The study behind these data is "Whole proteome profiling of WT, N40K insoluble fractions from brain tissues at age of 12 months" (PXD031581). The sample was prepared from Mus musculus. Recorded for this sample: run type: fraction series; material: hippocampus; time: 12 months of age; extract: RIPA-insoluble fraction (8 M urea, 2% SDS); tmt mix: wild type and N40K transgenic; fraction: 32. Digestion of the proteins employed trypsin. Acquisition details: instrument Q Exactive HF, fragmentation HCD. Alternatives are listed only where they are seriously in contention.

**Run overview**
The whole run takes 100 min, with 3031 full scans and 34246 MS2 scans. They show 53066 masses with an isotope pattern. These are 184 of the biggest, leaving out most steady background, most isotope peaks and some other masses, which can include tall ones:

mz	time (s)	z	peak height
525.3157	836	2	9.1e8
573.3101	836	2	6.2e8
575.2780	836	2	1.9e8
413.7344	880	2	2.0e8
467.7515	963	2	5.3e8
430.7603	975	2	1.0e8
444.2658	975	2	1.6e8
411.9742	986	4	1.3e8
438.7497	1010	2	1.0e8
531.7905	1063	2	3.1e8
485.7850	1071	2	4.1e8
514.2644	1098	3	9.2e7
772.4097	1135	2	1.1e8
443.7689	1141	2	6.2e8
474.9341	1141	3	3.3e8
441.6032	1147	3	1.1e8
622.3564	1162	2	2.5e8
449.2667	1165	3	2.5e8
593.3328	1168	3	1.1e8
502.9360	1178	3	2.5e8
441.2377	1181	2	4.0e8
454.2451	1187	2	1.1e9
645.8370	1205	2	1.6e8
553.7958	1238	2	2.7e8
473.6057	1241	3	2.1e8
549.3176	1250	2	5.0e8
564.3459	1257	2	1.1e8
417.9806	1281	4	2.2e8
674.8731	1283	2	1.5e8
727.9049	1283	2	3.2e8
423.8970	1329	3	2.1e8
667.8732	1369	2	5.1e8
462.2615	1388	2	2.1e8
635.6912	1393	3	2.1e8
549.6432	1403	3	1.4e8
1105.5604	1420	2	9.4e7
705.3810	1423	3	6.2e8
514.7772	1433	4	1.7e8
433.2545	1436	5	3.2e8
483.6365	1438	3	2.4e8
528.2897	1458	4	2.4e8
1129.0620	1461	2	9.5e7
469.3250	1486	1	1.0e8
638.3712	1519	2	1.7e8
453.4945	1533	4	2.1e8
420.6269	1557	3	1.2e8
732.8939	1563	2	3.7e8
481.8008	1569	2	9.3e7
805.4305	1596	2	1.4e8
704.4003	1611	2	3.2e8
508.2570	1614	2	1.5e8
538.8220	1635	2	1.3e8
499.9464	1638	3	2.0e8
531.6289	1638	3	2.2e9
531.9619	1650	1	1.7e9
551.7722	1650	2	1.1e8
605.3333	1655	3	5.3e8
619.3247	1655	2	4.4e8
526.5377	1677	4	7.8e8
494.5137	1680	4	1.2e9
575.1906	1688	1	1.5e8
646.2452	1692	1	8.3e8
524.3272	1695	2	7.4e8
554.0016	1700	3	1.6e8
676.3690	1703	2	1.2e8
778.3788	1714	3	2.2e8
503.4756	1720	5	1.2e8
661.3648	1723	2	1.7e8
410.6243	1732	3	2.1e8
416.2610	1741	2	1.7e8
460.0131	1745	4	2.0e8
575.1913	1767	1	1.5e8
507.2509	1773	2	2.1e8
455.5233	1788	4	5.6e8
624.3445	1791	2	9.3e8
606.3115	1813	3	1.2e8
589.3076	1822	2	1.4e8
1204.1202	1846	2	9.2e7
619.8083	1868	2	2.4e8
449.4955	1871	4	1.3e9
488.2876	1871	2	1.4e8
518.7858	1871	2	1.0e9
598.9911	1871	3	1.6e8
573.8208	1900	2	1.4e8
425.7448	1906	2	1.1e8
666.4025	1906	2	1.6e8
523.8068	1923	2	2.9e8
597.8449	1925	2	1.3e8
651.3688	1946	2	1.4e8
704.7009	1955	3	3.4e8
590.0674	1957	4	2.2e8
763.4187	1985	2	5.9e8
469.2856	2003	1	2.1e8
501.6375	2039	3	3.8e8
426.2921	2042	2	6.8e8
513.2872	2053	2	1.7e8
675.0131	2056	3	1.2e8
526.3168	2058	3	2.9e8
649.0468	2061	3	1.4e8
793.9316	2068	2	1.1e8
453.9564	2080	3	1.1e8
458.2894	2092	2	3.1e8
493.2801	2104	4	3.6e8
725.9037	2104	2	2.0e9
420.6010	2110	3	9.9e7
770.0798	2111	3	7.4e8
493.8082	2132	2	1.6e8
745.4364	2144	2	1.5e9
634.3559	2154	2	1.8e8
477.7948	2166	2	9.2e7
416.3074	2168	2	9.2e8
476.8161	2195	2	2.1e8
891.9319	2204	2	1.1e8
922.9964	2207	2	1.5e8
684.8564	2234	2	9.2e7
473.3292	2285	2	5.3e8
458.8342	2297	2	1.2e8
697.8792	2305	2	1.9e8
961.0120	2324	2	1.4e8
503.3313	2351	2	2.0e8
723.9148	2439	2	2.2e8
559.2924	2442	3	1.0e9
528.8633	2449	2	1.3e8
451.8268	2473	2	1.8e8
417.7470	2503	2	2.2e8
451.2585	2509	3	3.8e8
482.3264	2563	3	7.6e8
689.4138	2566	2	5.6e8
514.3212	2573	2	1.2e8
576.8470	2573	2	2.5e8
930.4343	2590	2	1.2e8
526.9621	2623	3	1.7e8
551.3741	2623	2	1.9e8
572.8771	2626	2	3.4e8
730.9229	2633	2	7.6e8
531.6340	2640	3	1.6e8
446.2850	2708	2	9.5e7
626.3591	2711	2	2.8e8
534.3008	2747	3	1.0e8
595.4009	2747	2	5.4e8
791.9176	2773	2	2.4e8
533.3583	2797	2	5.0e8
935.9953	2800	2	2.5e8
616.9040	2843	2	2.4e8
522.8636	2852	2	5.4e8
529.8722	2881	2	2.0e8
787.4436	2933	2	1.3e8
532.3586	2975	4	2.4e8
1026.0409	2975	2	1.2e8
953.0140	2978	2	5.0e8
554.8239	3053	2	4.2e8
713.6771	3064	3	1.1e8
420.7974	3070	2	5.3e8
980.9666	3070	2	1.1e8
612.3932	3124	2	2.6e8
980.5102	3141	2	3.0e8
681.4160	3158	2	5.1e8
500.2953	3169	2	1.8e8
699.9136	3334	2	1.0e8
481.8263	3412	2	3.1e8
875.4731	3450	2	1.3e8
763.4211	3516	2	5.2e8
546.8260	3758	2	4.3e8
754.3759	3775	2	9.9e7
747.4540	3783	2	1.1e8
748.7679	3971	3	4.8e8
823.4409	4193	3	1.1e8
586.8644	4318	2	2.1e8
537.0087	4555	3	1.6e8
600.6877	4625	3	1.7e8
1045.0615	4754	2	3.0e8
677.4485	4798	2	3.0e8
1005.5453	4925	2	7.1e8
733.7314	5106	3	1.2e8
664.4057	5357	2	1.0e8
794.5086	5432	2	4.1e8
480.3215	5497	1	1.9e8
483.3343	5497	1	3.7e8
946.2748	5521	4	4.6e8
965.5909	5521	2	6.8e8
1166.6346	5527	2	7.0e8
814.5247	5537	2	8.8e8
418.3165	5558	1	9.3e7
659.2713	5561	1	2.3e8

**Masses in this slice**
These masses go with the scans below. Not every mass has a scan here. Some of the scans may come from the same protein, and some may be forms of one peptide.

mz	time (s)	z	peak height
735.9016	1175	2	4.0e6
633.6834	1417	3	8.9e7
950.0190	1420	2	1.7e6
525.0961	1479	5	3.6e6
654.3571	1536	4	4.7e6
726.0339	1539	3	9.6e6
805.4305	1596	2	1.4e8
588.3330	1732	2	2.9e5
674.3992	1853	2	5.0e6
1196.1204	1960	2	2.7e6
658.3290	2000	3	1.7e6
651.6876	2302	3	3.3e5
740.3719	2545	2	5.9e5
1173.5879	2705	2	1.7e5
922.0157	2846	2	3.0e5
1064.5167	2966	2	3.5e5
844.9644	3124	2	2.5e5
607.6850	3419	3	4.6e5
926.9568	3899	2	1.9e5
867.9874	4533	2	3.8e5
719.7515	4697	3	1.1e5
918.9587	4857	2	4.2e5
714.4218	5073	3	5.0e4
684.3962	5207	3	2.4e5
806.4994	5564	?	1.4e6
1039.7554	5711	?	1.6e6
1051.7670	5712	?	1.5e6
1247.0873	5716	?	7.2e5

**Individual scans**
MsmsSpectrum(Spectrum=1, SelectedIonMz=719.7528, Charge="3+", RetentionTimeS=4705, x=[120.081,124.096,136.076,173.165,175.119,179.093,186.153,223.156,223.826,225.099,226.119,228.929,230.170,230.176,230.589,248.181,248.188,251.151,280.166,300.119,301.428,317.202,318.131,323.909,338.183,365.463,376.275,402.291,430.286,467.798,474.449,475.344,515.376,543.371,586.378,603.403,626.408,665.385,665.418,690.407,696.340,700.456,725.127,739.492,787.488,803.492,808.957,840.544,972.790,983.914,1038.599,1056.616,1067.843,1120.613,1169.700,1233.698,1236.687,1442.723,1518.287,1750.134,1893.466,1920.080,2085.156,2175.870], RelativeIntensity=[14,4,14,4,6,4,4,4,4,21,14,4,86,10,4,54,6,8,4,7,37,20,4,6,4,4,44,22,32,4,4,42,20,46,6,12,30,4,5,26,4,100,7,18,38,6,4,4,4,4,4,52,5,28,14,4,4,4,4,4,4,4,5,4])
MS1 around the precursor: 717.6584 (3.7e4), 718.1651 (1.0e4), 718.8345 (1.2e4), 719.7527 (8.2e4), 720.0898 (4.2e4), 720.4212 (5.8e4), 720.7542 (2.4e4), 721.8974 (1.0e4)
Proposed sequence: [TMT6plex]-SIIM[Oxidation]LTTDLHSPQVK[TMT6plex]
Probability correct: 99%
From: Brefeldin A-inhibited guanine nucleotide-exchange protein 2 (Arfgef2, A2A5R2) (or a close relative)
Labelled peaks: 376.275 = y1, 475.344 = y2, 603.403 = y3, 700.456 = y4, 787.488 = y5, 317.202 = b1, 430.286 = b2, 543.371 = b3, 690.407 = b4, 803.492 = b5, 1120.613 = b8, 1233.698 = b9, 586.378 = y3-NH3, 1236.687 = y9-NH3, 626.408 = b4-CH4SO, 739.492 = b5-CH4SO, 840.544 = b6-CH4SO, 1056.616 = b8-CH4SO, 1169.700 = b9-CH4SO, 402.291 = a2, 515.376 = a3, 223.156 = internal LH-CO, 225.099 = internal HS, 226.119 = internal PQ, 251.151 = internal LH, 300.119 = internal TTD-H2O, 318.131 = internal TTD, 338.183 = internal LHS, 230.170 = cleaved tag

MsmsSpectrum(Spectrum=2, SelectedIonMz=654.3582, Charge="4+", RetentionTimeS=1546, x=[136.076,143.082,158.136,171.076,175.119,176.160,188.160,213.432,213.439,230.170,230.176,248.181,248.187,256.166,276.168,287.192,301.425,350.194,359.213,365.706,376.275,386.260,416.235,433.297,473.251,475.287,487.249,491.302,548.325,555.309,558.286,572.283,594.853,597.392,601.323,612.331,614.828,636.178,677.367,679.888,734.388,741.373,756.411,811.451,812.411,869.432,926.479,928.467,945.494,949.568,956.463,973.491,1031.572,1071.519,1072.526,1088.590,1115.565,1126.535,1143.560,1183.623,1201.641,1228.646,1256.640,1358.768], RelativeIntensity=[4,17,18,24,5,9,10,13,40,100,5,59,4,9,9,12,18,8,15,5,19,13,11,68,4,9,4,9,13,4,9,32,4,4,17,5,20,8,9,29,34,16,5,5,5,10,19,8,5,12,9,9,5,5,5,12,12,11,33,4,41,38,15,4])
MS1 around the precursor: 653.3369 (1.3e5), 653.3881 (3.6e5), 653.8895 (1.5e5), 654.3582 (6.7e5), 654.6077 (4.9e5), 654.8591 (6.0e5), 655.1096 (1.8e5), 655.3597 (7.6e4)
Proposed sequence: [TMT6plex]-GERGEAGSP[Oxidation]GIP[Oxidation]GPK[TMT6plex]GEDGK[TMT6plex]
Probability correct: 70%
From: Collagen alpha-1(III) chain (Col3a1, P08121), if the peptide is right
Labelled peaks: 376.275 = y1, 433.297 = y2, 548.325 = y3, 677.367 = y4, 734.388 = y5, 594.853 = y7++, 1358.768 = y9, 679.888 = y9++, 287.192 = b1, 416.235 = b2, 973.491 = b8, 487.249 = b8++, 1143.560 = b10, 572.283 = b10++, 1256.640 = b11, 555.309 = b3-NH3, 612.331 = b4-NH3, 741.373 = b5-NH3, 812.411 = b6-NH3, 869.432 = b7-NH3, 956.463 = b8-NH3, 1126.535 = b10-NH3, 945.494 = a8, 1115.565 = a10, 1228.646 = a11, 756.411 = internal PK[TMT6plex]GED, 811.451 = internal P[Oxidation]GPK[TMT6plex]GE, 230.170 = cleaved tag

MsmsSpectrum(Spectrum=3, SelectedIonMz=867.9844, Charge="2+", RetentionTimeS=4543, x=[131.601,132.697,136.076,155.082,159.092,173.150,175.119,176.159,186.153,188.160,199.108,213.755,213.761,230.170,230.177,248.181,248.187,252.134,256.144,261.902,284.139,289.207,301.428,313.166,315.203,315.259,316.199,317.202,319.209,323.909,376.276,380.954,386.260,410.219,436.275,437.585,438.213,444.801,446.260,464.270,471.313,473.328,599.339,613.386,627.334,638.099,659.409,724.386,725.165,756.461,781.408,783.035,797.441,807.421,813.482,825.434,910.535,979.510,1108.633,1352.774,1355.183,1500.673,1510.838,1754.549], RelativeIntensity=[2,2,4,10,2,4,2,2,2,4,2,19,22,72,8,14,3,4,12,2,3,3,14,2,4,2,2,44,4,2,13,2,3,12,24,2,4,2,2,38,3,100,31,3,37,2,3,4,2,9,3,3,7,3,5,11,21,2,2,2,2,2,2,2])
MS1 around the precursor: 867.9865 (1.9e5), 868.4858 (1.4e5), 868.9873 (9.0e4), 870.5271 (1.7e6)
Proposed sequence: [TMT6plex]-SFYPTPGPWPK[TMT6plex]
Probability correct: 99%
From: Microtubule cross-linking factor 3 (Mtcl3, Q6NZL0)
Labelled peaks: 376.276 = y1, 473.328 = y2, 659.409 = y3, 756.461 = y4, 813.482 = y5, 910.535 = y6, 1108.633 = y8, 317.202 = b1, 464.270 = b2, 627.334 = b3, 724.386 = b4, 825.434 = b5, 979.510 = b7, 446.260 = b2-H2O, 807.421 = b5-H2O, 289.207 = a1, 436.275 = a2, 599.339 = a3, 797.441 = a5, 155.082 = internal PG, 199.108 = internal PT, 252.134 = internal PGP, 256.144 = internal PW-CO, 284.139 = internal PW, 438.213 = internal PGPW, 136.076 = immonium Y, 159.092 = immonium W, 230.170 = cleaved tag

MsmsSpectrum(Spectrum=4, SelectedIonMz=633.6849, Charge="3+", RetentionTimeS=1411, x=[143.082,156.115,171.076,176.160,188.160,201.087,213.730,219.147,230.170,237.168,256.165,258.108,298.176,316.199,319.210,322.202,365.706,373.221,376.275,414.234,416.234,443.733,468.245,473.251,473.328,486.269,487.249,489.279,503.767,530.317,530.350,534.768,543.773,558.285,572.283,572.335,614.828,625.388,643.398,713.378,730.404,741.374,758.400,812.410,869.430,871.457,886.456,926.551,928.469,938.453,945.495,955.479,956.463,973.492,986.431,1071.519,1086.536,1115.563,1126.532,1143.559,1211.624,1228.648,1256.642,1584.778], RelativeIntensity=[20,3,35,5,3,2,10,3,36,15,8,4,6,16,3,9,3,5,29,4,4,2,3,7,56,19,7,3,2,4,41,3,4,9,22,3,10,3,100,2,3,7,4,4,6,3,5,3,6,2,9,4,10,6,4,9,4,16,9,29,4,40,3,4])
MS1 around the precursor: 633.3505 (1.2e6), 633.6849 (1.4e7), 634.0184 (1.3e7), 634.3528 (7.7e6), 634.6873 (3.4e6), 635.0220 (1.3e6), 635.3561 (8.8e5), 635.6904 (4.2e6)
Proposed sequence: [TMT6plex]-GERGEAGSP[Oxidation]GIP[Oxidation]GPK[TMT6plex]
Probability correct: 90%
From: Collagen alpha-1(III) chain (Col3a1, P08121)
Labelled peaks: 376.275 = y1, 473.328 = y2, 237.168 = y2++, 530.350 = y3, 643.398 = y4, 322.202 = y4++, 926.551 = y7, 416.234 = b2, 572.335 = b3, 758.400 = b5, 886.456 = b7, 443.733 = b7++, 973.492 = b8, 487.249 = b8++, 1086.536 = b9, 543.773 = b9++, 1143.559 = b10, 572.283 = b10++, 1256.642 = b11, 625.388 = y4-H2O, 741.374 = b5-NH3, 812.410 = b6-NH3, 869.430 = b7-NH3, 955.479 = b8-H2O, 956.463 = b8-NH3, 534.768 = b9-H2O++, 1126.532 = b10-NH3, 730.404 = a5, 945.495 = a8, 1115.563 = a10, 1228.648 = a11, 143.082 = internal P[Oxidation]G-CO, 171.076 = internal P[Oxidation]G, 201.087 = internal EA, 258.108 = internal GEA, 230.170 = cleaved tag

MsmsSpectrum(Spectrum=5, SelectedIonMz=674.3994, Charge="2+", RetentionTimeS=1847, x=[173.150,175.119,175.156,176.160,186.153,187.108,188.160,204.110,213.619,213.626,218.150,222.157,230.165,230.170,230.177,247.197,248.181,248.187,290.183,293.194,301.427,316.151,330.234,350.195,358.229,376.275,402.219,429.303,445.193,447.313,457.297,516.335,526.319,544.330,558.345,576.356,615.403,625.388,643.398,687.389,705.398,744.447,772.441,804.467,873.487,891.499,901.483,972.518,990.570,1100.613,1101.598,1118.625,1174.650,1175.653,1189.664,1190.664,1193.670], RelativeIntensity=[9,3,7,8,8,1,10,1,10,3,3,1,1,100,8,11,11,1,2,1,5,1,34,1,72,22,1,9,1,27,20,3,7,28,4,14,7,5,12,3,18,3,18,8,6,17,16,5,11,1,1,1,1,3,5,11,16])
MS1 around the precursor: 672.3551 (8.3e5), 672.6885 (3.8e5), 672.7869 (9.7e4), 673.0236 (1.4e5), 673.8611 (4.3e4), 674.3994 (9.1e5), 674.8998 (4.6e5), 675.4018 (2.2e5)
Proposed sequence: [TMT6plex]-QVSVEEAK[TMT6plex]
Probability correct: 99%
From: Ras-related protein Ral-A (Rala, P63321)
Labelled peaks: 376.275 = y1, 447.313 = y2, 576.356 = y3, 705.398 = y4, 804.467 = y5, 891.499 = y6, 990.570 = y7, 358.229 = b1, 457.297 = b2, 544.330 = b3, 643.398 = b4, 772.441 = b5, 901.483 = b6, 972.518 = b7, 558.345 = y3-H2O, 687.389 = y4-H2O, 873.487 = y6-H2O, 526.319 = b3-H2O, 625.388 = b4-H2O, 330.234 = a1, 429.303 = a2, 516.335 = a3, 615.403 = a4, 744.447 = a5, 187.108 = internal VS, 316.151 = internal SVE, 445.193 = internal SVEE, 230.170 = cleaved tag

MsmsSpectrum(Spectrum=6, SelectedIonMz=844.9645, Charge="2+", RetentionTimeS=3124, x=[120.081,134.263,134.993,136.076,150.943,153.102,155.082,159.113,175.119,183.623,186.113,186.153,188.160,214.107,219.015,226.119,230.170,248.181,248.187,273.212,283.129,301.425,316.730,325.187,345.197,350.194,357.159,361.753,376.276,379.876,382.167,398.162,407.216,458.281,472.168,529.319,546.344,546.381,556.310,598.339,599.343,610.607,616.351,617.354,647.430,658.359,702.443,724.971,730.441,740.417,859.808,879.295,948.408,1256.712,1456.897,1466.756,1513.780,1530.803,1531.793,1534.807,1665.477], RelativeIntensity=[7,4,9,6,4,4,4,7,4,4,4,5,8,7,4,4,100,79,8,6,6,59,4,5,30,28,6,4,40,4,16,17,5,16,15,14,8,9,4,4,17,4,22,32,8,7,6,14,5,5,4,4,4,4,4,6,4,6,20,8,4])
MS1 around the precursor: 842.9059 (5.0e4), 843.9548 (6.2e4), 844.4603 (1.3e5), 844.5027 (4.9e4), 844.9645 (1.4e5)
Proposed sequence: no confident match

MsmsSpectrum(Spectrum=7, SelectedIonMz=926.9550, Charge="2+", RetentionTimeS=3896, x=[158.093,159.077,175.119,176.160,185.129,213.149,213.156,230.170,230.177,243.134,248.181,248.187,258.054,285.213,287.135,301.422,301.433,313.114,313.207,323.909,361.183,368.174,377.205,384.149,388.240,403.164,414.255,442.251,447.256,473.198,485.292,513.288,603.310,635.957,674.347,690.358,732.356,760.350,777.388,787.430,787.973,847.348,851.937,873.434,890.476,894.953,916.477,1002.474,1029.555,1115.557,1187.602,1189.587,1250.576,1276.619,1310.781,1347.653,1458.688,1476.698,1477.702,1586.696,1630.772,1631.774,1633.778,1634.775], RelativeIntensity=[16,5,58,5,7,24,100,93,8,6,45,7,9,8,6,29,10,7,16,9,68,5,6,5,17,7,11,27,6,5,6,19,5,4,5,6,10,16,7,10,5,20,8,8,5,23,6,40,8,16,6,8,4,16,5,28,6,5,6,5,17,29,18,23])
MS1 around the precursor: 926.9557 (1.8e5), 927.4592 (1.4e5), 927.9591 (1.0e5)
Proposed sequence: [TMT6plex]-M[Oxidation]EASC[Carbamidomethyl]LELALEGER
Probability correct: 99%
From: G-protein-signaling modulator 1 (Gpsm1, Q6IR34) (or a close relative)
Labelled peaks: 175.119 = y1, 361.183 = y3, 603.310 = y5, 674.347 = y6, 787.430 = y7, 916.477 = y8, 1029.555 = y9, 1189.587 = y10, 1276.619 = y11, 1347.653 = y12, 1476.698 = y13, 377.205 = b1, 158.093 = y1-NH3, 287.135 = y2-NH3, 473.198 = y4-NH3, 1458.688 = y13-H2O, 442.251 = b2-CH4SO, 513.288 = b3-CH4SO, 760.350 = b5-CH4SO, 873.434 = b6-CH4SO, 1002.474 = b7-CH4SO, 1115.557 = b8-CH4SO, 894.953 = prec-CH4SO++, 403.164 = internal C[Carbamidomethyl]LE, 230.170 = cleaved tag, 1477.702 = y13 13C

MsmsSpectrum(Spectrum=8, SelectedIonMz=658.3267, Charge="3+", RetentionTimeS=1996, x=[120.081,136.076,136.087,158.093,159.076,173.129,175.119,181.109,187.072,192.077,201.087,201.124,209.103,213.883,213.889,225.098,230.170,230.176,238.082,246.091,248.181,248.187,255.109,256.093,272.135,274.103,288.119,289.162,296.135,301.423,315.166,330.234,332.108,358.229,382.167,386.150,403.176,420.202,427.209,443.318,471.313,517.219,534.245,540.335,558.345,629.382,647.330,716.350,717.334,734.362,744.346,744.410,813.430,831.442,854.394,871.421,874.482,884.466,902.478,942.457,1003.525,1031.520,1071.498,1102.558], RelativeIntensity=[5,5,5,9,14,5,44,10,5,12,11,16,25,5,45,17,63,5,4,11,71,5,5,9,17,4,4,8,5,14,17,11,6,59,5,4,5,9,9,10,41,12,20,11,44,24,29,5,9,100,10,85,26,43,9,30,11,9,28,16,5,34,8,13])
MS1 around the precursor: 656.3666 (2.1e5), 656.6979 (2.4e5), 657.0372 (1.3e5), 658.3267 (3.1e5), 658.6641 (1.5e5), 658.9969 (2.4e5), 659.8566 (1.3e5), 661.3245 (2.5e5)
Proposed sequence: [TMT6plex]-QLSADSAEAHSLNMNR
Probability correct: 99%
From: Serine/threonine-protein kinase SIK3 (Sik3, Q6P4S6)
Labelled peaks: 175.119 = y1, 289.162 = y2, 420.202 = y3, 534.245 = y4, 647.330 = y5, 734.362 = y6, 871.421 = y7, 942.457 = y8, 1071.498 = y9, 358.229 = b1, 471.313 = b2, 558.345 = b3, 629.382 = b4, 744.410 = b5, 831.442 = b6, 902.478 = b7, 1031.520 = b8, 1102.558 = b9, 158.093 = y1-NH3, 272.135 = y2-NH3, 403.176 = y3-NH3, 517.219 = y4-NH3, 716.350 = y6-H2O, 717.334 = y6-NH3, 854.394 = y7-NH3, 427.209 = y7-H2O++, 540.335 = b3-H2O, 813.430 = b6-H2O, 884.466 = b7-H2O, 330.234 = a1, 443.318 = a2, 874.482 = a7, 1003.525 = a8, 159.076 = internal SA, 173.129 = internal LS-CO, 181.109 = internal AH-CO, 187.072 = internal AD, 201.087 = internal AE, 201.124 = internal LS, 209.103 = internal AH, 225.098 = internal HS, 246.091 = internal NM, 256.093 = internal SAD-H2O, 274.103 = internal SAD, 288.119 = internal SAE, 296.135 = internal AHS, 315.166 = internal SLN, 230.170 = cleaved tag

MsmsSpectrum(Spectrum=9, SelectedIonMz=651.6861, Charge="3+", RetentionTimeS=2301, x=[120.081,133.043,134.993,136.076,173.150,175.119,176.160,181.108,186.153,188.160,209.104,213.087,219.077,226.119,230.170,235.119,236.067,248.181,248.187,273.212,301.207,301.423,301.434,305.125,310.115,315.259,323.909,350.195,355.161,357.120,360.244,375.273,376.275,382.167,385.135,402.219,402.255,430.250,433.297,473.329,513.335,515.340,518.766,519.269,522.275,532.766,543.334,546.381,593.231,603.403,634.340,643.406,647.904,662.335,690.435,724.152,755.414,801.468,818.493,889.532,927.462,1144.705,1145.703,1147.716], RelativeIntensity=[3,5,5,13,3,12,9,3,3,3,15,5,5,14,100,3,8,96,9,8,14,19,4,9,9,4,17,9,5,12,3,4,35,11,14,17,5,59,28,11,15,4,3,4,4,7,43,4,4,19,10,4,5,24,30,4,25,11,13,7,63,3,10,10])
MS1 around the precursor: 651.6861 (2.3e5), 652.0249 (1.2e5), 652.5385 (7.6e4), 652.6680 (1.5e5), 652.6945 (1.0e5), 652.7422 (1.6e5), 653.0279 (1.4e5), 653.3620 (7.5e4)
Proposed sequence: [TMT6plex]-AELPN[Deamidated]GDHAQSGLGK[TMT6plex]
Probability correct: 98%
From: Brefeldin A-inhibited guanine nucleotide-exchange protein 2 (Arfgef2, A2A5R2)
Labelled peaks: 376.275 = y1, 433.297 = y2, 546.381 = y3, 603.403 = y4, 690.435 = y5, 818.493 = y6, 889.532 = y7, 301.207 = b1, 430.250 = b2, 543.334 = b3, 755.414 = b5, 927.462 = b7, 532.766 = b8++, 801.468 = y6-NH3, 273.212 = a1, 402.255 = a2, 515.340 = a3, 181.108 = internal HA-CO, 209.104 = internal HA, 213.087 = internal PN[Deamidated], 310.115 = internal GDH, 385.135 = internal PN[Deamidated]GD, 593.231 = internal PN[Deamidated]GDHA, 230.170 = cleaved tag

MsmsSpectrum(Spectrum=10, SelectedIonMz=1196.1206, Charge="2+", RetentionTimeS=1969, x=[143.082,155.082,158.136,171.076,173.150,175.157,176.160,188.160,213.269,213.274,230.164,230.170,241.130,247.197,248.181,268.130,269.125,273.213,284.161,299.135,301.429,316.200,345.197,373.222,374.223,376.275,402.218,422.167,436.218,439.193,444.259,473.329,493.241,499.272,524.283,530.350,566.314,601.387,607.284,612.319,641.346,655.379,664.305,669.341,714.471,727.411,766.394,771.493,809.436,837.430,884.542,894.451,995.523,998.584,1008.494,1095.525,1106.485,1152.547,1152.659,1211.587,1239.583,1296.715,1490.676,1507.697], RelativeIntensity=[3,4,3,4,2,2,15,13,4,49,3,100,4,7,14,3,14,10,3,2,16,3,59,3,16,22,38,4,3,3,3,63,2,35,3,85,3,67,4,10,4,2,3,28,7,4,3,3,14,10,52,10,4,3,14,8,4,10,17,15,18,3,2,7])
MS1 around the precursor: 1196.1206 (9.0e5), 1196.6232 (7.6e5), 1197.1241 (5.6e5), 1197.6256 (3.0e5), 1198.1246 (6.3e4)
Proposed sequence: [TMT6plex]-DGPP[Oxidation]GPAGNSGSPGNP[Oxidation]GIAGPK[TMT6plex]
Probability correct: 90%
From: Collagen alpha-1(III) chain (Col3a1, P08121)
Labelled peaks: 376.275 = y1, 473.329 = y2, 530.350 = y3, 601.387 = y4, 714.471 = y5, 771.493 = y6, 884.542 = y7, 998.584 = y8, 1152.659 = y10, 1296.715 = y12, 345.197 = b1, 402.218 = b2, 499.272 = b3, 612.319 = b4, 669.341 = b5, 766.394 = b6, 837.430 = b7, 894.451 = b8, 1008.494 = b9, 1095.525 = b10, 1152.547 = b11, 1239.583 = b12, 1507.697 = b15, 1490.676 = b15-NH3, 374.223 = a2, 641.346 = a5, 809.436 = a7, 1211.587 = a12, 143.082 = internal P[Oxidation]G-CO, 155.082 = internal GP, 171.076 = internal P[Oxidation]G, 268.130 = internal GPP[Oxidation], 269.125 = internal PGN, 284.161 = internal P[Oxidation]GI, 299.135 = internal GSPG, 436.218 = internal PP[Oxidation]GPA, 439.193 = internal PGNP[Oxidation]G, 493.241 = internal PP[Oxidation]GPAG, 230.170 = cleaved tag

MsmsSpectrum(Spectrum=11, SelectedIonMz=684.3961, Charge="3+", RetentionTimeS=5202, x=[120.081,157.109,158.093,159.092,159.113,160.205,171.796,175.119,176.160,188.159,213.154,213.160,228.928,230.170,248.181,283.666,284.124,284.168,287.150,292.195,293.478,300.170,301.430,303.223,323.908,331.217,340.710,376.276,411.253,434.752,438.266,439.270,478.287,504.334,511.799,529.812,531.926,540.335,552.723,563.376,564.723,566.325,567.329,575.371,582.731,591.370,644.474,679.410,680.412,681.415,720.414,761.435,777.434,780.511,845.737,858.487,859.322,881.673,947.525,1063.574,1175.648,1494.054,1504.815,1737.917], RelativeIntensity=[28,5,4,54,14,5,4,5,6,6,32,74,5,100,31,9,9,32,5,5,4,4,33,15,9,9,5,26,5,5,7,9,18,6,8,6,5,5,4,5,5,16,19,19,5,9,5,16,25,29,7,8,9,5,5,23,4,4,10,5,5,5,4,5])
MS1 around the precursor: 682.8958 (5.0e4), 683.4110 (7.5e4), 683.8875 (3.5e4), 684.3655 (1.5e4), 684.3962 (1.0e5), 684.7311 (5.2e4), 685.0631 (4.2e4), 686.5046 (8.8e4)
Proposed sequence: [TMT6plex]-TFLEGFRLPGEAQK[TMT6plex]
Probability correct: 99%
From: Brefeldin A-inhibited guanine nucleotide-exchange protein 2 (Arfgef2, A2A5R2)
Labelled peaks: 376.276 = y1, 504.334 = y2, 575.371 = y3, 761.435 = y5, 858.487 = y6, 331.217 = b1, 478.287 = b2, 591.370 = b3, 720.414 = b4, 777.434 = b5, 1063.574 = b7-NH3, 303.223 = a1, 563.376 = a3, 284.124 = internal PGE, 120.081 = immonium F, 230.170 = cleaved tag

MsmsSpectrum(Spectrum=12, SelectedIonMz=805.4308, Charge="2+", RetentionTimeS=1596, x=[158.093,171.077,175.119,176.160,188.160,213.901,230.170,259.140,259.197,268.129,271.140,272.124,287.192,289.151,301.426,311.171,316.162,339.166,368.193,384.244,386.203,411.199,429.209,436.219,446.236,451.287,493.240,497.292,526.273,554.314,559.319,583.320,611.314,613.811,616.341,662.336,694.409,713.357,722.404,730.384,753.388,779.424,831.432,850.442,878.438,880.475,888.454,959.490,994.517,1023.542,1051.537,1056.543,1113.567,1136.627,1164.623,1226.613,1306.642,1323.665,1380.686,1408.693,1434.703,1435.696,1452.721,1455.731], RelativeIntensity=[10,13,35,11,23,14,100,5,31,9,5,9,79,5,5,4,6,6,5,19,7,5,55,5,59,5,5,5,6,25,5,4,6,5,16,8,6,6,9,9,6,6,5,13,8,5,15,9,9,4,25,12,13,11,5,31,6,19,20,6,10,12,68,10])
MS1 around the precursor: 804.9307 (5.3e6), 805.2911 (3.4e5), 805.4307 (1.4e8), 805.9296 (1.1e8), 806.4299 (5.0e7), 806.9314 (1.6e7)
Proposed sequence: [TMT6plex]-GPP[Oxidation]GPAGTNGIP[Oxidation]GTR
Probability correct: 75%
From: Collagen alpha-1(III) chain (Col3a1, P08121), if the peptide is right
Labelled peaks: 175.119 = y1, 446.236 = y4, 559.319 = y5, 616.341 = y6, 730.384 = y7, 831.432 = y8, 888.454 = y9, 959.490 = y10, 1056.543 = y11, 1113.567 = y12, 1226.613 = y13, 613.811 = y13++, 1323.665 = y14, 662.336 = y14++, 287.192 = b1, 384.244 = b2, 497.292 = b3, 554.314 = b4, 722.404 = b6, 779.424 = b7, 880.475 = b8, 994.517 = b9, 1051.537 = b10, 1164.623 = b11, 158.093 = y1-NH3, 259.140 = y2-NH3, 316.162 = y3-NH3, 429.209 = y4-NH3, 713.357 = y7-NH3, 436.219 = y9-NH3++, 1306.642 = y14-NH3, 259.197 = a1, 694.409 = a6, 1023.542 = a10, 1136.627 = a11, 171.077 = internal P[Oxidation]G, 268.129 = internal PP[Oxidation]G, 272.124 = internal P[Oxidation]GT, 339.166 = internal P[Oxidation]GPA, 386.203 = internal TNGI, 493.240 = internal PP[Oxidation]GPAG, 230.170 = cleaved tag

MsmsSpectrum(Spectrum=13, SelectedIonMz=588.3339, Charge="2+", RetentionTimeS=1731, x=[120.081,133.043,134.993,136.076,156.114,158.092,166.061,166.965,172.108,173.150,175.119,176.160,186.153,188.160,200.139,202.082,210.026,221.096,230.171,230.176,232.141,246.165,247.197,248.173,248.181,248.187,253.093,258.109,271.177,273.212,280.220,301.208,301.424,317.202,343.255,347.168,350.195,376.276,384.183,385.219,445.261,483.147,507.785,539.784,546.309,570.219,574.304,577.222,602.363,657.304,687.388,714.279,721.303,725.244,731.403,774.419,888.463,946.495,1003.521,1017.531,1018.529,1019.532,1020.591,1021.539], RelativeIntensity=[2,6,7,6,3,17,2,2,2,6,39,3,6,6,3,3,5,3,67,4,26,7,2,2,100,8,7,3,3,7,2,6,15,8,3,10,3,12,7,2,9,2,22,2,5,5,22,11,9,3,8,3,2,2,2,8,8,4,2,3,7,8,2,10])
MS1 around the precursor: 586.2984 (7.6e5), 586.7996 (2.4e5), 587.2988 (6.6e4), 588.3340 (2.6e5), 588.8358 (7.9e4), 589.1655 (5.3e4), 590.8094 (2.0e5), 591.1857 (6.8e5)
Proposed sequence: [TMT6plex]-SQELSNLR
Probability correct: 99%
From: Golgin subfamily A member 5 (Golga5, Q9QYE6)
Labelled peaks: 175.119 = y1, 602.363 = y5, 731.403 = y6, 317.202 = b1, 445.261 = b2, 574.304 = b3, 687.388 = b4, 774.419 = b5, 888.463 = b6, 158.092 = y1-NH3, 271.177 = y2-NH3, 385.219 = y3-NH3, 546.309 = a3, 230.171 = cleaved tag

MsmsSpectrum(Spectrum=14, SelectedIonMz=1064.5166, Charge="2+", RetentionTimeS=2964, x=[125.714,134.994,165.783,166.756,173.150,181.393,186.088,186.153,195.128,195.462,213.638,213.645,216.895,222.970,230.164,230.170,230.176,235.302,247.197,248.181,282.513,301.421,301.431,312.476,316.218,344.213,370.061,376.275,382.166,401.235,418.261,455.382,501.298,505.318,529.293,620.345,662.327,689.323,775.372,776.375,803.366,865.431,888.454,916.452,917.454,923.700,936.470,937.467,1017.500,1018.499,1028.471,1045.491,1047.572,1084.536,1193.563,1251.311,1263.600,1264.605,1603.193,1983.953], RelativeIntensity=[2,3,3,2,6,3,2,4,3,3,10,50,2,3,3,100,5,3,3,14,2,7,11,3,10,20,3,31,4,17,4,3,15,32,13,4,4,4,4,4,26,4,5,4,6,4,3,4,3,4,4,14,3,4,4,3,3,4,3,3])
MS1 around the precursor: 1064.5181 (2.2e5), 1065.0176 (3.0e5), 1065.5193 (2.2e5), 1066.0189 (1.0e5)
Proposed sequence: [TMT6plex]-NGQC[Carbamidomethyl]NIEFANMDEK[TMT6plex]
Probability correct: 99%
From: ATP-sensitive inward rectifier potassium channel 12 (Kcnj12, P52187)
Labelled peaks: 376.275 = y1, 505.318 = y2, 620.345 = y3, 865.431 = y5, 936.470 = y6, 344.213 = b1, 401.235 = b2, 529.293 = b3, 689.323 = b4, 803.366 = b5, 916.452 = b6, 1045.491 = b7, 1263.600 = b9, 1028.471 = b7-NH3, 316.218 = a1, 501.298 = a3, 775.372 = a5, 888.454 = a6, 1017.500 = a7, 230.170 = cleaved tag, 1018.499 = a7 13C, 1264.605 = b9 13C

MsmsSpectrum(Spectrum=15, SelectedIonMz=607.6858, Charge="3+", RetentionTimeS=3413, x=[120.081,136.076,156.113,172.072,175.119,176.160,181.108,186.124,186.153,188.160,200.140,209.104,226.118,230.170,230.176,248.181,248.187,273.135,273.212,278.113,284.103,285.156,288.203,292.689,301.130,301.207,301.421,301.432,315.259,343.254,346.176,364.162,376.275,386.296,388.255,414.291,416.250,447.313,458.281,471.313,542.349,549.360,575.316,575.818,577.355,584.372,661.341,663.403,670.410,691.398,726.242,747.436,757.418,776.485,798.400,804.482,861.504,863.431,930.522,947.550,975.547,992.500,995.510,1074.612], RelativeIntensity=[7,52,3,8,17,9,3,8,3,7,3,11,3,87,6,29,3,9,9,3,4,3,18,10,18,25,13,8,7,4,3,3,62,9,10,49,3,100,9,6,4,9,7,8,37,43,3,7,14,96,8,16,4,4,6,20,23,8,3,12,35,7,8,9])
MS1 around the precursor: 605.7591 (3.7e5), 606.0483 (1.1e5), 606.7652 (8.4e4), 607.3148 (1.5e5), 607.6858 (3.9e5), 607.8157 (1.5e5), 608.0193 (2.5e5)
Proposed sequence: [TMT6plex]-ALYNLGNVYHAK[TMT6plex]
Probability correct: 50%
Not ruled out: [TMT6plex]-ALYNIGNVYHAK[TMT6plex], 50%
From: G-protein-signaling modulator 1 (Gpsm1, Q6IR34) (or a close relative)
Labelled peaks, taking the likeliest candidate: 376.275 = y1, 447.313 = y2, 584.372 = y3, 292.689 = y3++, 747.436 = y4, 301.207 = b1, 414.291 = b2, 577.355 = b3, 691.398 = b4, 804.482 = b5, 861.504 = b6, 975.547 = b7, 1074.612 = b8, 273.212 = a1, 386.296 = a2, 549.360 = a3, 663.403 = a4, 776.485 = a5, 947.550 = a7, 172.072 = internal GN, 181.108 = internal HA-CO, 209.104 = internal HA, 273.135 = internal YH-CO, 278.113 = internal YN, 285.156 = internal NLG, 301.130 = internal YH, 136.076 = immonium Y, 230.170 = cleaved tag

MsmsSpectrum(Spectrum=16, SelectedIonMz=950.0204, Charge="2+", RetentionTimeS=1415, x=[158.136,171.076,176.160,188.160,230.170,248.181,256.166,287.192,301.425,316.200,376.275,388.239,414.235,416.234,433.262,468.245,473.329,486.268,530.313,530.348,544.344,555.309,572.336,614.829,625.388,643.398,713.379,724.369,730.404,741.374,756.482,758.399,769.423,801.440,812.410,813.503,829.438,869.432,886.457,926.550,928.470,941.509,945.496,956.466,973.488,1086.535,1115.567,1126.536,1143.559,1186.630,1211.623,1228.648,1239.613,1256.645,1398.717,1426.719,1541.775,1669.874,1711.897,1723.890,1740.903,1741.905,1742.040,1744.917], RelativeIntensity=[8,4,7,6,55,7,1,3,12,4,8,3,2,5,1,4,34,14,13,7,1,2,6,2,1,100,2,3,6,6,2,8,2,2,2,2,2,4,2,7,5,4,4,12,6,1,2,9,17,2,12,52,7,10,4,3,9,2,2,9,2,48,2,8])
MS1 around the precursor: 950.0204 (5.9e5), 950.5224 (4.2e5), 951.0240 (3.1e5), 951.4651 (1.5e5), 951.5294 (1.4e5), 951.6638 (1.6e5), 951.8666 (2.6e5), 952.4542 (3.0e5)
Same neutral mass as scan 4, at another charge and at about the same time. The peaks in common include scan 4's b9, b10, b11, y1, y2, y3, y4 and y7.
Proposed sequence: [TMT6plex]-GERGEAGSP[Oxidation]GIP[Oxidation]GPK[TMT6plex]
Probability correct: 90%
From: Collagen alpha-1(III) chain (Col3a1, P08121)
Labelled peaks: 376.275 = y1, 473.329 = y2, 530.348 = y3, 643.398 = y4, 756.482 = y5, 813.503 = y6, 926.550 = y7, 287.192 = b1, 416.234 = b2, 572.336 = b3, 758.399 = b5, 829.438 = b6, 886.457 = b7, 973.488 = b8, 1086.535 = b9, 1143.559 = b10, 1256.645 = b11, 1426.719 = b13, 625.388 = y4-H2O, 555.309 = b3-NH3, 741.374 = b5-NH3, 812.410 = b6-NH3, 869.432 = b7-NH3, 956.466 = b8-NH3, 1126.536 = b10-NH3, 1239.613 = b11-NH3, 388.239 = a2, 544.344 = a3, 730.404 = a5, 801.440 = a6, 945.496 = a8, 1115.567 = a10, 1228.648 = a11, 1398.717 = a13, 941.509 = prec-NH3++, 171.076 = internal P[Oxidation]G, 230.170 = cleaved tag

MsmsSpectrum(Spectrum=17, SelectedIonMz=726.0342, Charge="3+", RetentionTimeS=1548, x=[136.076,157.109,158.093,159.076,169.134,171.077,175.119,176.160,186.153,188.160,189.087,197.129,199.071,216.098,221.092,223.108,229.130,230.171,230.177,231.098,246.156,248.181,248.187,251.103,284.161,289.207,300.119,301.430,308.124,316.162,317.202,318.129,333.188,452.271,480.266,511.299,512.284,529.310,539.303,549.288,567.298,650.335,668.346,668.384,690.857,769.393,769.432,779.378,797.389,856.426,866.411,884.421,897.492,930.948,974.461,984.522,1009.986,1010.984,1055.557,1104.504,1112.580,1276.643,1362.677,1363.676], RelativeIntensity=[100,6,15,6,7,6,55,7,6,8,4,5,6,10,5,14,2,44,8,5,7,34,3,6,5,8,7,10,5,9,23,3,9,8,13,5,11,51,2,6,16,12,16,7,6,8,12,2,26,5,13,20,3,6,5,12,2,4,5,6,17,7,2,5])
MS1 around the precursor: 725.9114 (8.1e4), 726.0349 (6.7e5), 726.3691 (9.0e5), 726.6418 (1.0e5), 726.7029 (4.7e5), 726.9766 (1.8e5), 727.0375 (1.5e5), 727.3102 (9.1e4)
Proposed sequence: no peptide assigned

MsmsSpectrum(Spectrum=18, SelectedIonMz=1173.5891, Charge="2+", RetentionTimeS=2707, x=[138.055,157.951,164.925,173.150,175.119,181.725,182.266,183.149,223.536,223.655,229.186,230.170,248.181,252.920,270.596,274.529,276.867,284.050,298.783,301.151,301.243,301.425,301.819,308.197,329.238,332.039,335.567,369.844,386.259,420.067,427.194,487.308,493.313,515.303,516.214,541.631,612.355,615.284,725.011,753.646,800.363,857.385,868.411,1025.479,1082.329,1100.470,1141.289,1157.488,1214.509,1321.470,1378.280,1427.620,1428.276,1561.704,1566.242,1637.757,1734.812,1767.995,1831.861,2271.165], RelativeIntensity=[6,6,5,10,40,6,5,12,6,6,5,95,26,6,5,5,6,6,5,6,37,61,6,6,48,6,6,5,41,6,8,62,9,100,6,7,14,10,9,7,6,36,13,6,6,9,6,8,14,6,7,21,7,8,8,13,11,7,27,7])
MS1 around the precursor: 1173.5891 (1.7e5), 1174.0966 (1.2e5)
Proposed sequence: [TMT6plex]-VGEPPPLGGVGGGGEGGGAGGGPGDR
Probability correct: 99%
From: Microtubule cross-linking factor 3 (Mtcl3, Q6NZL0)
Labelled peaks: 175.119 = y1, 615.284 = y7, 800.363 = y10, 857.385 = y11, 1100.470 = y14, 1157.488 = y15, 1214.509 = y16, 1427.620 = y19, 1637.757 = y21, 1734.812 = y22, 1831.861 = y23, 329.238 = b1, 386.259 = b2, 515.303 = b3, 612.355 = b4, 427.194 = y4-NH3, 301.243 = a1, 487.308 = a3, 308.197 = internal PPL, 230.170 = cleaved tag

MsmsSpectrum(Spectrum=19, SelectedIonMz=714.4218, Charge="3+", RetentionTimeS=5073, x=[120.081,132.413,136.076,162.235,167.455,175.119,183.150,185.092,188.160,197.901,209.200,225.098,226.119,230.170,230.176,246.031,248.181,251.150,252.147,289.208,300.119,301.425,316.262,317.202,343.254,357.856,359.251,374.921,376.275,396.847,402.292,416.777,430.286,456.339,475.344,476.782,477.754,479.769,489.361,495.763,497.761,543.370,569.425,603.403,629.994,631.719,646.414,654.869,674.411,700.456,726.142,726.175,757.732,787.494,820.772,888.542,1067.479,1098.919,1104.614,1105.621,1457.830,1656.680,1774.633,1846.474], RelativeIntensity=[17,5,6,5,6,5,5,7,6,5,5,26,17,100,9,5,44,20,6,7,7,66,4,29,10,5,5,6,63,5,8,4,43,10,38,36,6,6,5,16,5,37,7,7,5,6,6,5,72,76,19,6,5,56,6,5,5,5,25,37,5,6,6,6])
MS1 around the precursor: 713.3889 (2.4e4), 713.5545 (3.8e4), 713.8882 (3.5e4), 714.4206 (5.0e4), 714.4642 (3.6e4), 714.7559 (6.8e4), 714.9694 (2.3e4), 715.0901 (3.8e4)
Against scan 1, the neutral mass is about 15.99 Da lighter. The peaks in common include that scan's b1, b2, b3, y1, y2, y3 and y4. Shifted by that mass: scan 1's b4 to 674.411, b5 to 787.494, b8 to 1104.614.
Proposed sequence: [TMT6plex]-SIIMLTTDLHSPQVK[TMT6plex]
Probability correct: 99%
From: Brefeldin A-inhibited guanine nucleotide-exchange protein 2 (Arfgef2, A2A5R2) (or a close relative)
Labelled peaks: 376.275 = y1, 475.344 = y2, 603.403 = y3, 700.456 = y4, 317.202 = b1, 430.286 = b2, 543.370 = b3, 674.411 = b4, 787.494 = b5, 888.542 = b6, 1104.614 = b8, 359.251 = y1-NH3, 289.208 = a1, 402.292 = a2, 646.414 = a4, 185.092 = internal SP, 225.098 = internal HS, 226.119 = internal PQ, 251.150 = internal LH, 230.170 = cleaved tag

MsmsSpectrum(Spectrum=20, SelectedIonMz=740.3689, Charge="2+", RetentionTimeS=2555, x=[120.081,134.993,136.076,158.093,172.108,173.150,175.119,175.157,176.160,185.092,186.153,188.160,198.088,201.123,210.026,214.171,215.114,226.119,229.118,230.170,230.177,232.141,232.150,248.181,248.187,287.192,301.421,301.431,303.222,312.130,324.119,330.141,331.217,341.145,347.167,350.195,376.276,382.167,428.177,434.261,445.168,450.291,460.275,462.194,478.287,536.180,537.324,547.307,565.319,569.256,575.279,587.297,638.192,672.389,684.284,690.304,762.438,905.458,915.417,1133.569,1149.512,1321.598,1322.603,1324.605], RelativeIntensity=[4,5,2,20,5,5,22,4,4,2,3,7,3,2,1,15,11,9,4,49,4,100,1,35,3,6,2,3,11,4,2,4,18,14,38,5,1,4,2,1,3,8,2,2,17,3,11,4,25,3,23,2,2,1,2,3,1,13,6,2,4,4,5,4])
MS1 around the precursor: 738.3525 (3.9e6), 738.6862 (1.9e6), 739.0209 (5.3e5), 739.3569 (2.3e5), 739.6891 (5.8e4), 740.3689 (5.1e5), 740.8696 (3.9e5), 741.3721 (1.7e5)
Proposed sequence: [TMT6plex]-TFSPQDLDDGR
Probability correct: 99%
From: Small ribosomal subunit protein mS39 (Ptcd3, Q14C51)
Labelled peaks: 175.119 = y1, 232.141 = y2, 347.167 = y3, 462.194 = y4, 575.279 = y5, 690.304 = y6, 915.417 = y8, 1149.512 = y10, 331.217 = b1, 478.287 = b2, 565.319 = b3, 905.458 = b6, 1133.569 = b8, 158.093 = y1-NH3, 215.114 = y2-NH3, 330.141 = y3-NH3, 445.168 = y4-NH3, 460.275 = b2-H2O, 547.307 = b3-H2O, 303.222 = a1, 450.291 = a2, 537.324 = a3, 185.092 = internal SP, 201.123 = internal DL-CO, 226.119 = internal PQ, 229.118 = internal DL, 341.145 = internal PQD, 428.177 = internal SPQD, 569.256 = internal PQDLD, 684.284 = internal PQDLDD, 120.081 = immonium F, 230.170 = cleaved tag

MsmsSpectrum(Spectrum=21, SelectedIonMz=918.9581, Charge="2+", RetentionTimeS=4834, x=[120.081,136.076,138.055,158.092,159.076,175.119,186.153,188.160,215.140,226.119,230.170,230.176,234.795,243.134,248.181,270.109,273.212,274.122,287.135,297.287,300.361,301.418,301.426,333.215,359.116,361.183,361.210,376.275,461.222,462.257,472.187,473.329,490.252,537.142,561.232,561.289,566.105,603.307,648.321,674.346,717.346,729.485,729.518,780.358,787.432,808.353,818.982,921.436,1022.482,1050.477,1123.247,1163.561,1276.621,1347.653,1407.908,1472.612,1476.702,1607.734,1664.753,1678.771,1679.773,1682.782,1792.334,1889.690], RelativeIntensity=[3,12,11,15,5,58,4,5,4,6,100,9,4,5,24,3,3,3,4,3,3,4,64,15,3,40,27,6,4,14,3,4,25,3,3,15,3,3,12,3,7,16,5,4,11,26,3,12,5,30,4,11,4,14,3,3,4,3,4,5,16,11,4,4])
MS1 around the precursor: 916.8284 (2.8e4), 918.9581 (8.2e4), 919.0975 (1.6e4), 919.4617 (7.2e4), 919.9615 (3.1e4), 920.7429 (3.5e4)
Against scan 7, the neutral mass is about 15.99 Da lighter. Shared peaks include scan 7's y1, y3, y5, y6, y7, y11 and y12. Shifted by that mass: scan 7's b1 to 361.210.
Proposed sequence: [TMT6plex]-MEASC[Carbamidomethyl]LELALEGER
Probability correct: 99%
From: G-protein-signaling modulator 1 (Gpsm1, Q6IR34) (or a close relative)
Labelled peaks: 175.119 = y1, 361.183 = y3, 603.307 = y5, 674.346 = y6, 787.432 = y7, 1276.621 = y11, 1347.653 = y12, 361.210 = b1, 490.252 = b2, 561.289 = b3, 648.321 = b4, 808.353 = b5, 921.436 = b6, 1050.477 = b7, 1163.561 = b8, 158.092 = y1-NH3, 287.135 = y2-NH3, 333.215 = a1, 462.257 = a2, 780.358 = a5, 1022.482 = a7, 159.076 = internal AS, 215.140 = internal LE-CO, 243.134 = internal LE, 274.122 = internal C[Carbamidomethyl]L, 230.170 = cleaved tag

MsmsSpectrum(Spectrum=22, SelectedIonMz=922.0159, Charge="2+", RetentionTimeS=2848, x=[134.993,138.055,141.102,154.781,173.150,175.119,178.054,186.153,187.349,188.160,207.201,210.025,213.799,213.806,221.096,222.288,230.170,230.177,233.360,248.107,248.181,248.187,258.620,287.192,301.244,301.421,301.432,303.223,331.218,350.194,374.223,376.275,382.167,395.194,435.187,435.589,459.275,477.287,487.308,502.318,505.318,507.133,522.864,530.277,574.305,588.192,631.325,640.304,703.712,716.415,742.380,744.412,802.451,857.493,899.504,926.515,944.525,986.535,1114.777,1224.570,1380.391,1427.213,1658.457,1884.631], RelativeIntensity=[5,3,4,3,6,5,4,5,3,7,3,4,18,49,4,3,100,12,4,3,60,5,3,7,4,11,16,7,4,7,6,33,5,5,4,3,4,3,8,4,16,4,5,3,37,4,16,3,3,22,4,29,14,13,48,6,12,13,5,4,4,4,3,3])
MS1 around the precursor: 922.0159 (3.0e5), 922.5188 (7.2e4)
Proposed sequence: [TMT6plex]-TQN[Deamidated]GLLSPPAEEK[TMT6plex]
Probability correct: 98%
From: Adenylate cyclase type 9 (Adcy9, P51830)
Labelled peaks: 376.275 = y1, 505.318 = y2, 802.451 = y5, 899.504 = y6, 986.535 = y7, 331.218 = b1, 459.275 = b2, 574.305 = b3, 631.325 = b4, 744.412 = b5, 857.493 = b6, 944.525 = b7, 487.308 = y2-H2O, 926.515 = b7-H2O, 303.223 = a1, 716.415 = a5, 395.194 = internal PPAE, 230.170 = cleaved tag

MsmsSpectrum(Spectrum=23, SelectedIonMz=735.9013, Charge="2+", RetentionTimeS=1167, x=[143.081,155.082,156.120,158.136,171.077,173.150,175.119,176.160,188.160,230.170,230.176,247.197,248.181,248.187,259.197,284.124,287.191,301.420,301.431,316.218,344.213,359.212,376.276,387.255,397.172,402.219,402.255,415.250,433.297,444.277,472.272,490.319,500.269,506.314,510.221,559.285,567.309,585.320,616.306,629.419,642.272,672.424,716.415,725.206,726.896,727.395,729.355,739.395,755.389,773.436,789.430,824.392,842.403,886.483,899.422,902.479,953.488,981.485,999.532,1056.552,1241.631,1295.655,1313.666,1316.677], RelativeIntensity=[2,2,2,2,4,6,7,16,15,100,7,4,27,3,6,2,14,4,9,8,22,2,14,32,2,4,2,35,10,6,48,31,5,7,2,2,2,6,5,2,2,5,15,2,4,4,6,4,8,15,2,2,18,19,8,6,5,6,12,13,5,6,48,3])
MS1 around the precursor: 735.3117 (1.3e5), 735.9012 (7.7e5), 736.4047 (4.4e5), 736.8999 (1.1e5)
Proposed sequence: [TMT6plex]-GGAGP[Oxidation]P[Oxidation]GPEGGK[TMT6plex]
Probability correct: 75%
From: Collagen alpha-1(III) chain (Col3a1, P08121), if the peptide is right
Labelled peaks: 376.276 = y1, 433.297 = y2, 490.319 = y3, 716.415 = y5, 773.436 = y6, 886.483 = y7, 999.532 = y8, 500.269 = y8++, 1056.552 = y9, 287.191 = b1, 344.213 = b2, 415.250 = b3, 472.272 = b4, 585.320 = b5, 755.389 = b7, 981.485 = b9, 567.309 = b5-H2O, 259.197 = a1, 316.218 = a2, 387.255 = a3, 444.277 = a4, 953.488 = a9, 726.896 = prec-H2O++, 727.395 = prec-NH3++, 143.081 = internal GP[Oxidation]-CO, 155.082 = internal GP, 171.077 = internal GP[Oxidation], 284.124 = internal GP[Oxidation]P[Oxidation], 397.172 = internal P[Oxidation]GPE, 510.221 = internal P[Oxidation]P[Oxidation]GPE, 230.170 = cleaved tag

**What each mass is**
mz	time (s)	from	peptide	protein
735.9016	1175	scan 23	[TMT6plex]-GGAGP[Oxidation]P[Oxidation]GPEGGK[TMT6plex] (uncertain)	Col3a1, if the peptide is right
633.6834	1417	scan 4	[TMT6plex]-GERGEAGSP[Oxidation]GIP[Oxidation]GPK[TMT6plex]	Col3a1
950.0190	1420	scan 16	[TMT6plex]-GERGEAGSP[Oxidation]GIP[Oxidation]GPK[TMT6plex]	Col3a1
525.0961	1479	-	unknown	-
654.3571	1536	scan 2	[TMT6plex]-GERGEAGSP[Oxidation]GIP[Oxidation]GPK[TMT6plex]GEDGK[TMT6plex] (uncertain)	Col3a1, if the peptide is right
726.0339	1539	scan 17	unknown	-
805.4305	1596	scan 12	[TMT6plex]-GPP[Oxidation]GPAGTNGIP[Oxidation]GTR (uncertain)	Col3a1, if the peptide is right
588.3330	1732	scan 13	[TMT6plex]-SQELSNLR	Golga5
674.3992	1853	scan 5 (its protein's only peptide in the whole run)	[TMT6plex]-QVSVEEAK[TMT6plex]	Rala (rests on one peptide)
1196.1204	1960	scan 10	[TMT6plex]-DGPP[Oxidation]GPAGNSGSPGNP[Oxidation]GIAGPK[TMT6plex]	Col3a1
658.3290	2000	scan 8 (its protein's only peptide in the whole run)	[TMT6plex]-QLSADSAEAHSLNMNR	Sik3 (rests on one peptide)
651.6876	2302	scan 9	[TMT6plex]-AELPN[Deamidated]GDHAQSGLGK[TMT6plex]	Arfgef2
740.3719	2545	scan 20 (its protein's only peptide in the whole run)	[TMT6plex]-TFSPQDLDDGR	Ptcd3 (rests on one peptide)
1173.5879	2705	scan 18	[TMT6plex]-VGEPPPLGGVGGGGEGGGAGGGPGDR	Mtcl3
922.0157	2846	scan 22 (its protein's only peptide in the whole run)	[TMT6plex]-TQN[Deamidated]GLLSPPAEEK[TMT6plex]	Adcy9 (rests on one peptide)
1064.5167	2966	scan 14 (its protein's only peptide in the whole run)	[TMT6plex]-NGQC[Carbamidomethyl]NIEFANMDEK[TMT6plex]	Kcnj12 (rests on one peptide)
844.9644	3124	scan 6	unknown	-
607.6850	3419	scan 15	[TMT6plex]-ALYNLGNVYHAK[TMT6plex] (I or L uncertain)	Gpsm1 (or a close relative)
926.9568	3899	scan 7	[TMT6plex]-M[Oxidation]EASC[Carbamidomethyl]LELALEGER	Gpsm1 (or a close relative)
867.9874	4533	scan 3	[TMT6plex]-SFYPTPGPWPK[TMT6plex]	Mtcl3
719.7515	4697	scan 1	[TMT6plex]-SIIM[Oxidation]LTTDLHSPQVK[TMT6plex]	Arfgef2 (or a close relative)
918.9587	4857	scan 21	[TMT6plex]-MEASC[Carbamidomethyl]LELALEGER	Gpsm1 (or a close relative)
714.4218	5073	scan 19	[TMT6plex]-SIIMLTTDLHSPQVK[TMT6plex]	Arfgef2 (or a close relative)
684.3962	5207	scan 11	[TMT6plex]-TFLEGFRLPGEAQK[TMT6plex]	Arfgef2
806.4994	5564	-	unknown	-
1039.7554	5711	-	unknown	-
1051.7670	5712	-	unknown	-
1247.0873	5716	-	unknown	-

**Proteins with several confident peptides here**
- Scans 1, 9, 11 and 19: 3 peptides of Brefeldin A-inhibited guanine nucleotide-exchange protein 2 (Arfgef2, A2A5R2). These scans cover residues 248-262, 735-748 and 782-796 of its 1792 residues. 1 of the peptides could also come from a close relative.
- Scans 3 and 18: 2 peptides of Microtubule cross-linking factor 3 (Mtcl3, Q6NZL0). These scans cover residues 157-182 and 795-805 of its 945 residues.
- Scans 4, 10 and 16: 2 peptides of Collagen alpha-1(III) chain (Col3a1, P08121). These scans cover residues 446-460 and 901-922 of its 1464 residues. Scans 2, 12 and 23 may belong here too.
- Scans 7, 15 and 21: 2 peptides of G-protein-signaling modulator 1 (Gpsm1, Q6IR34). These scans cover residues 24-37 and 148-159 of its 673 residues. Each could also come from a close relative.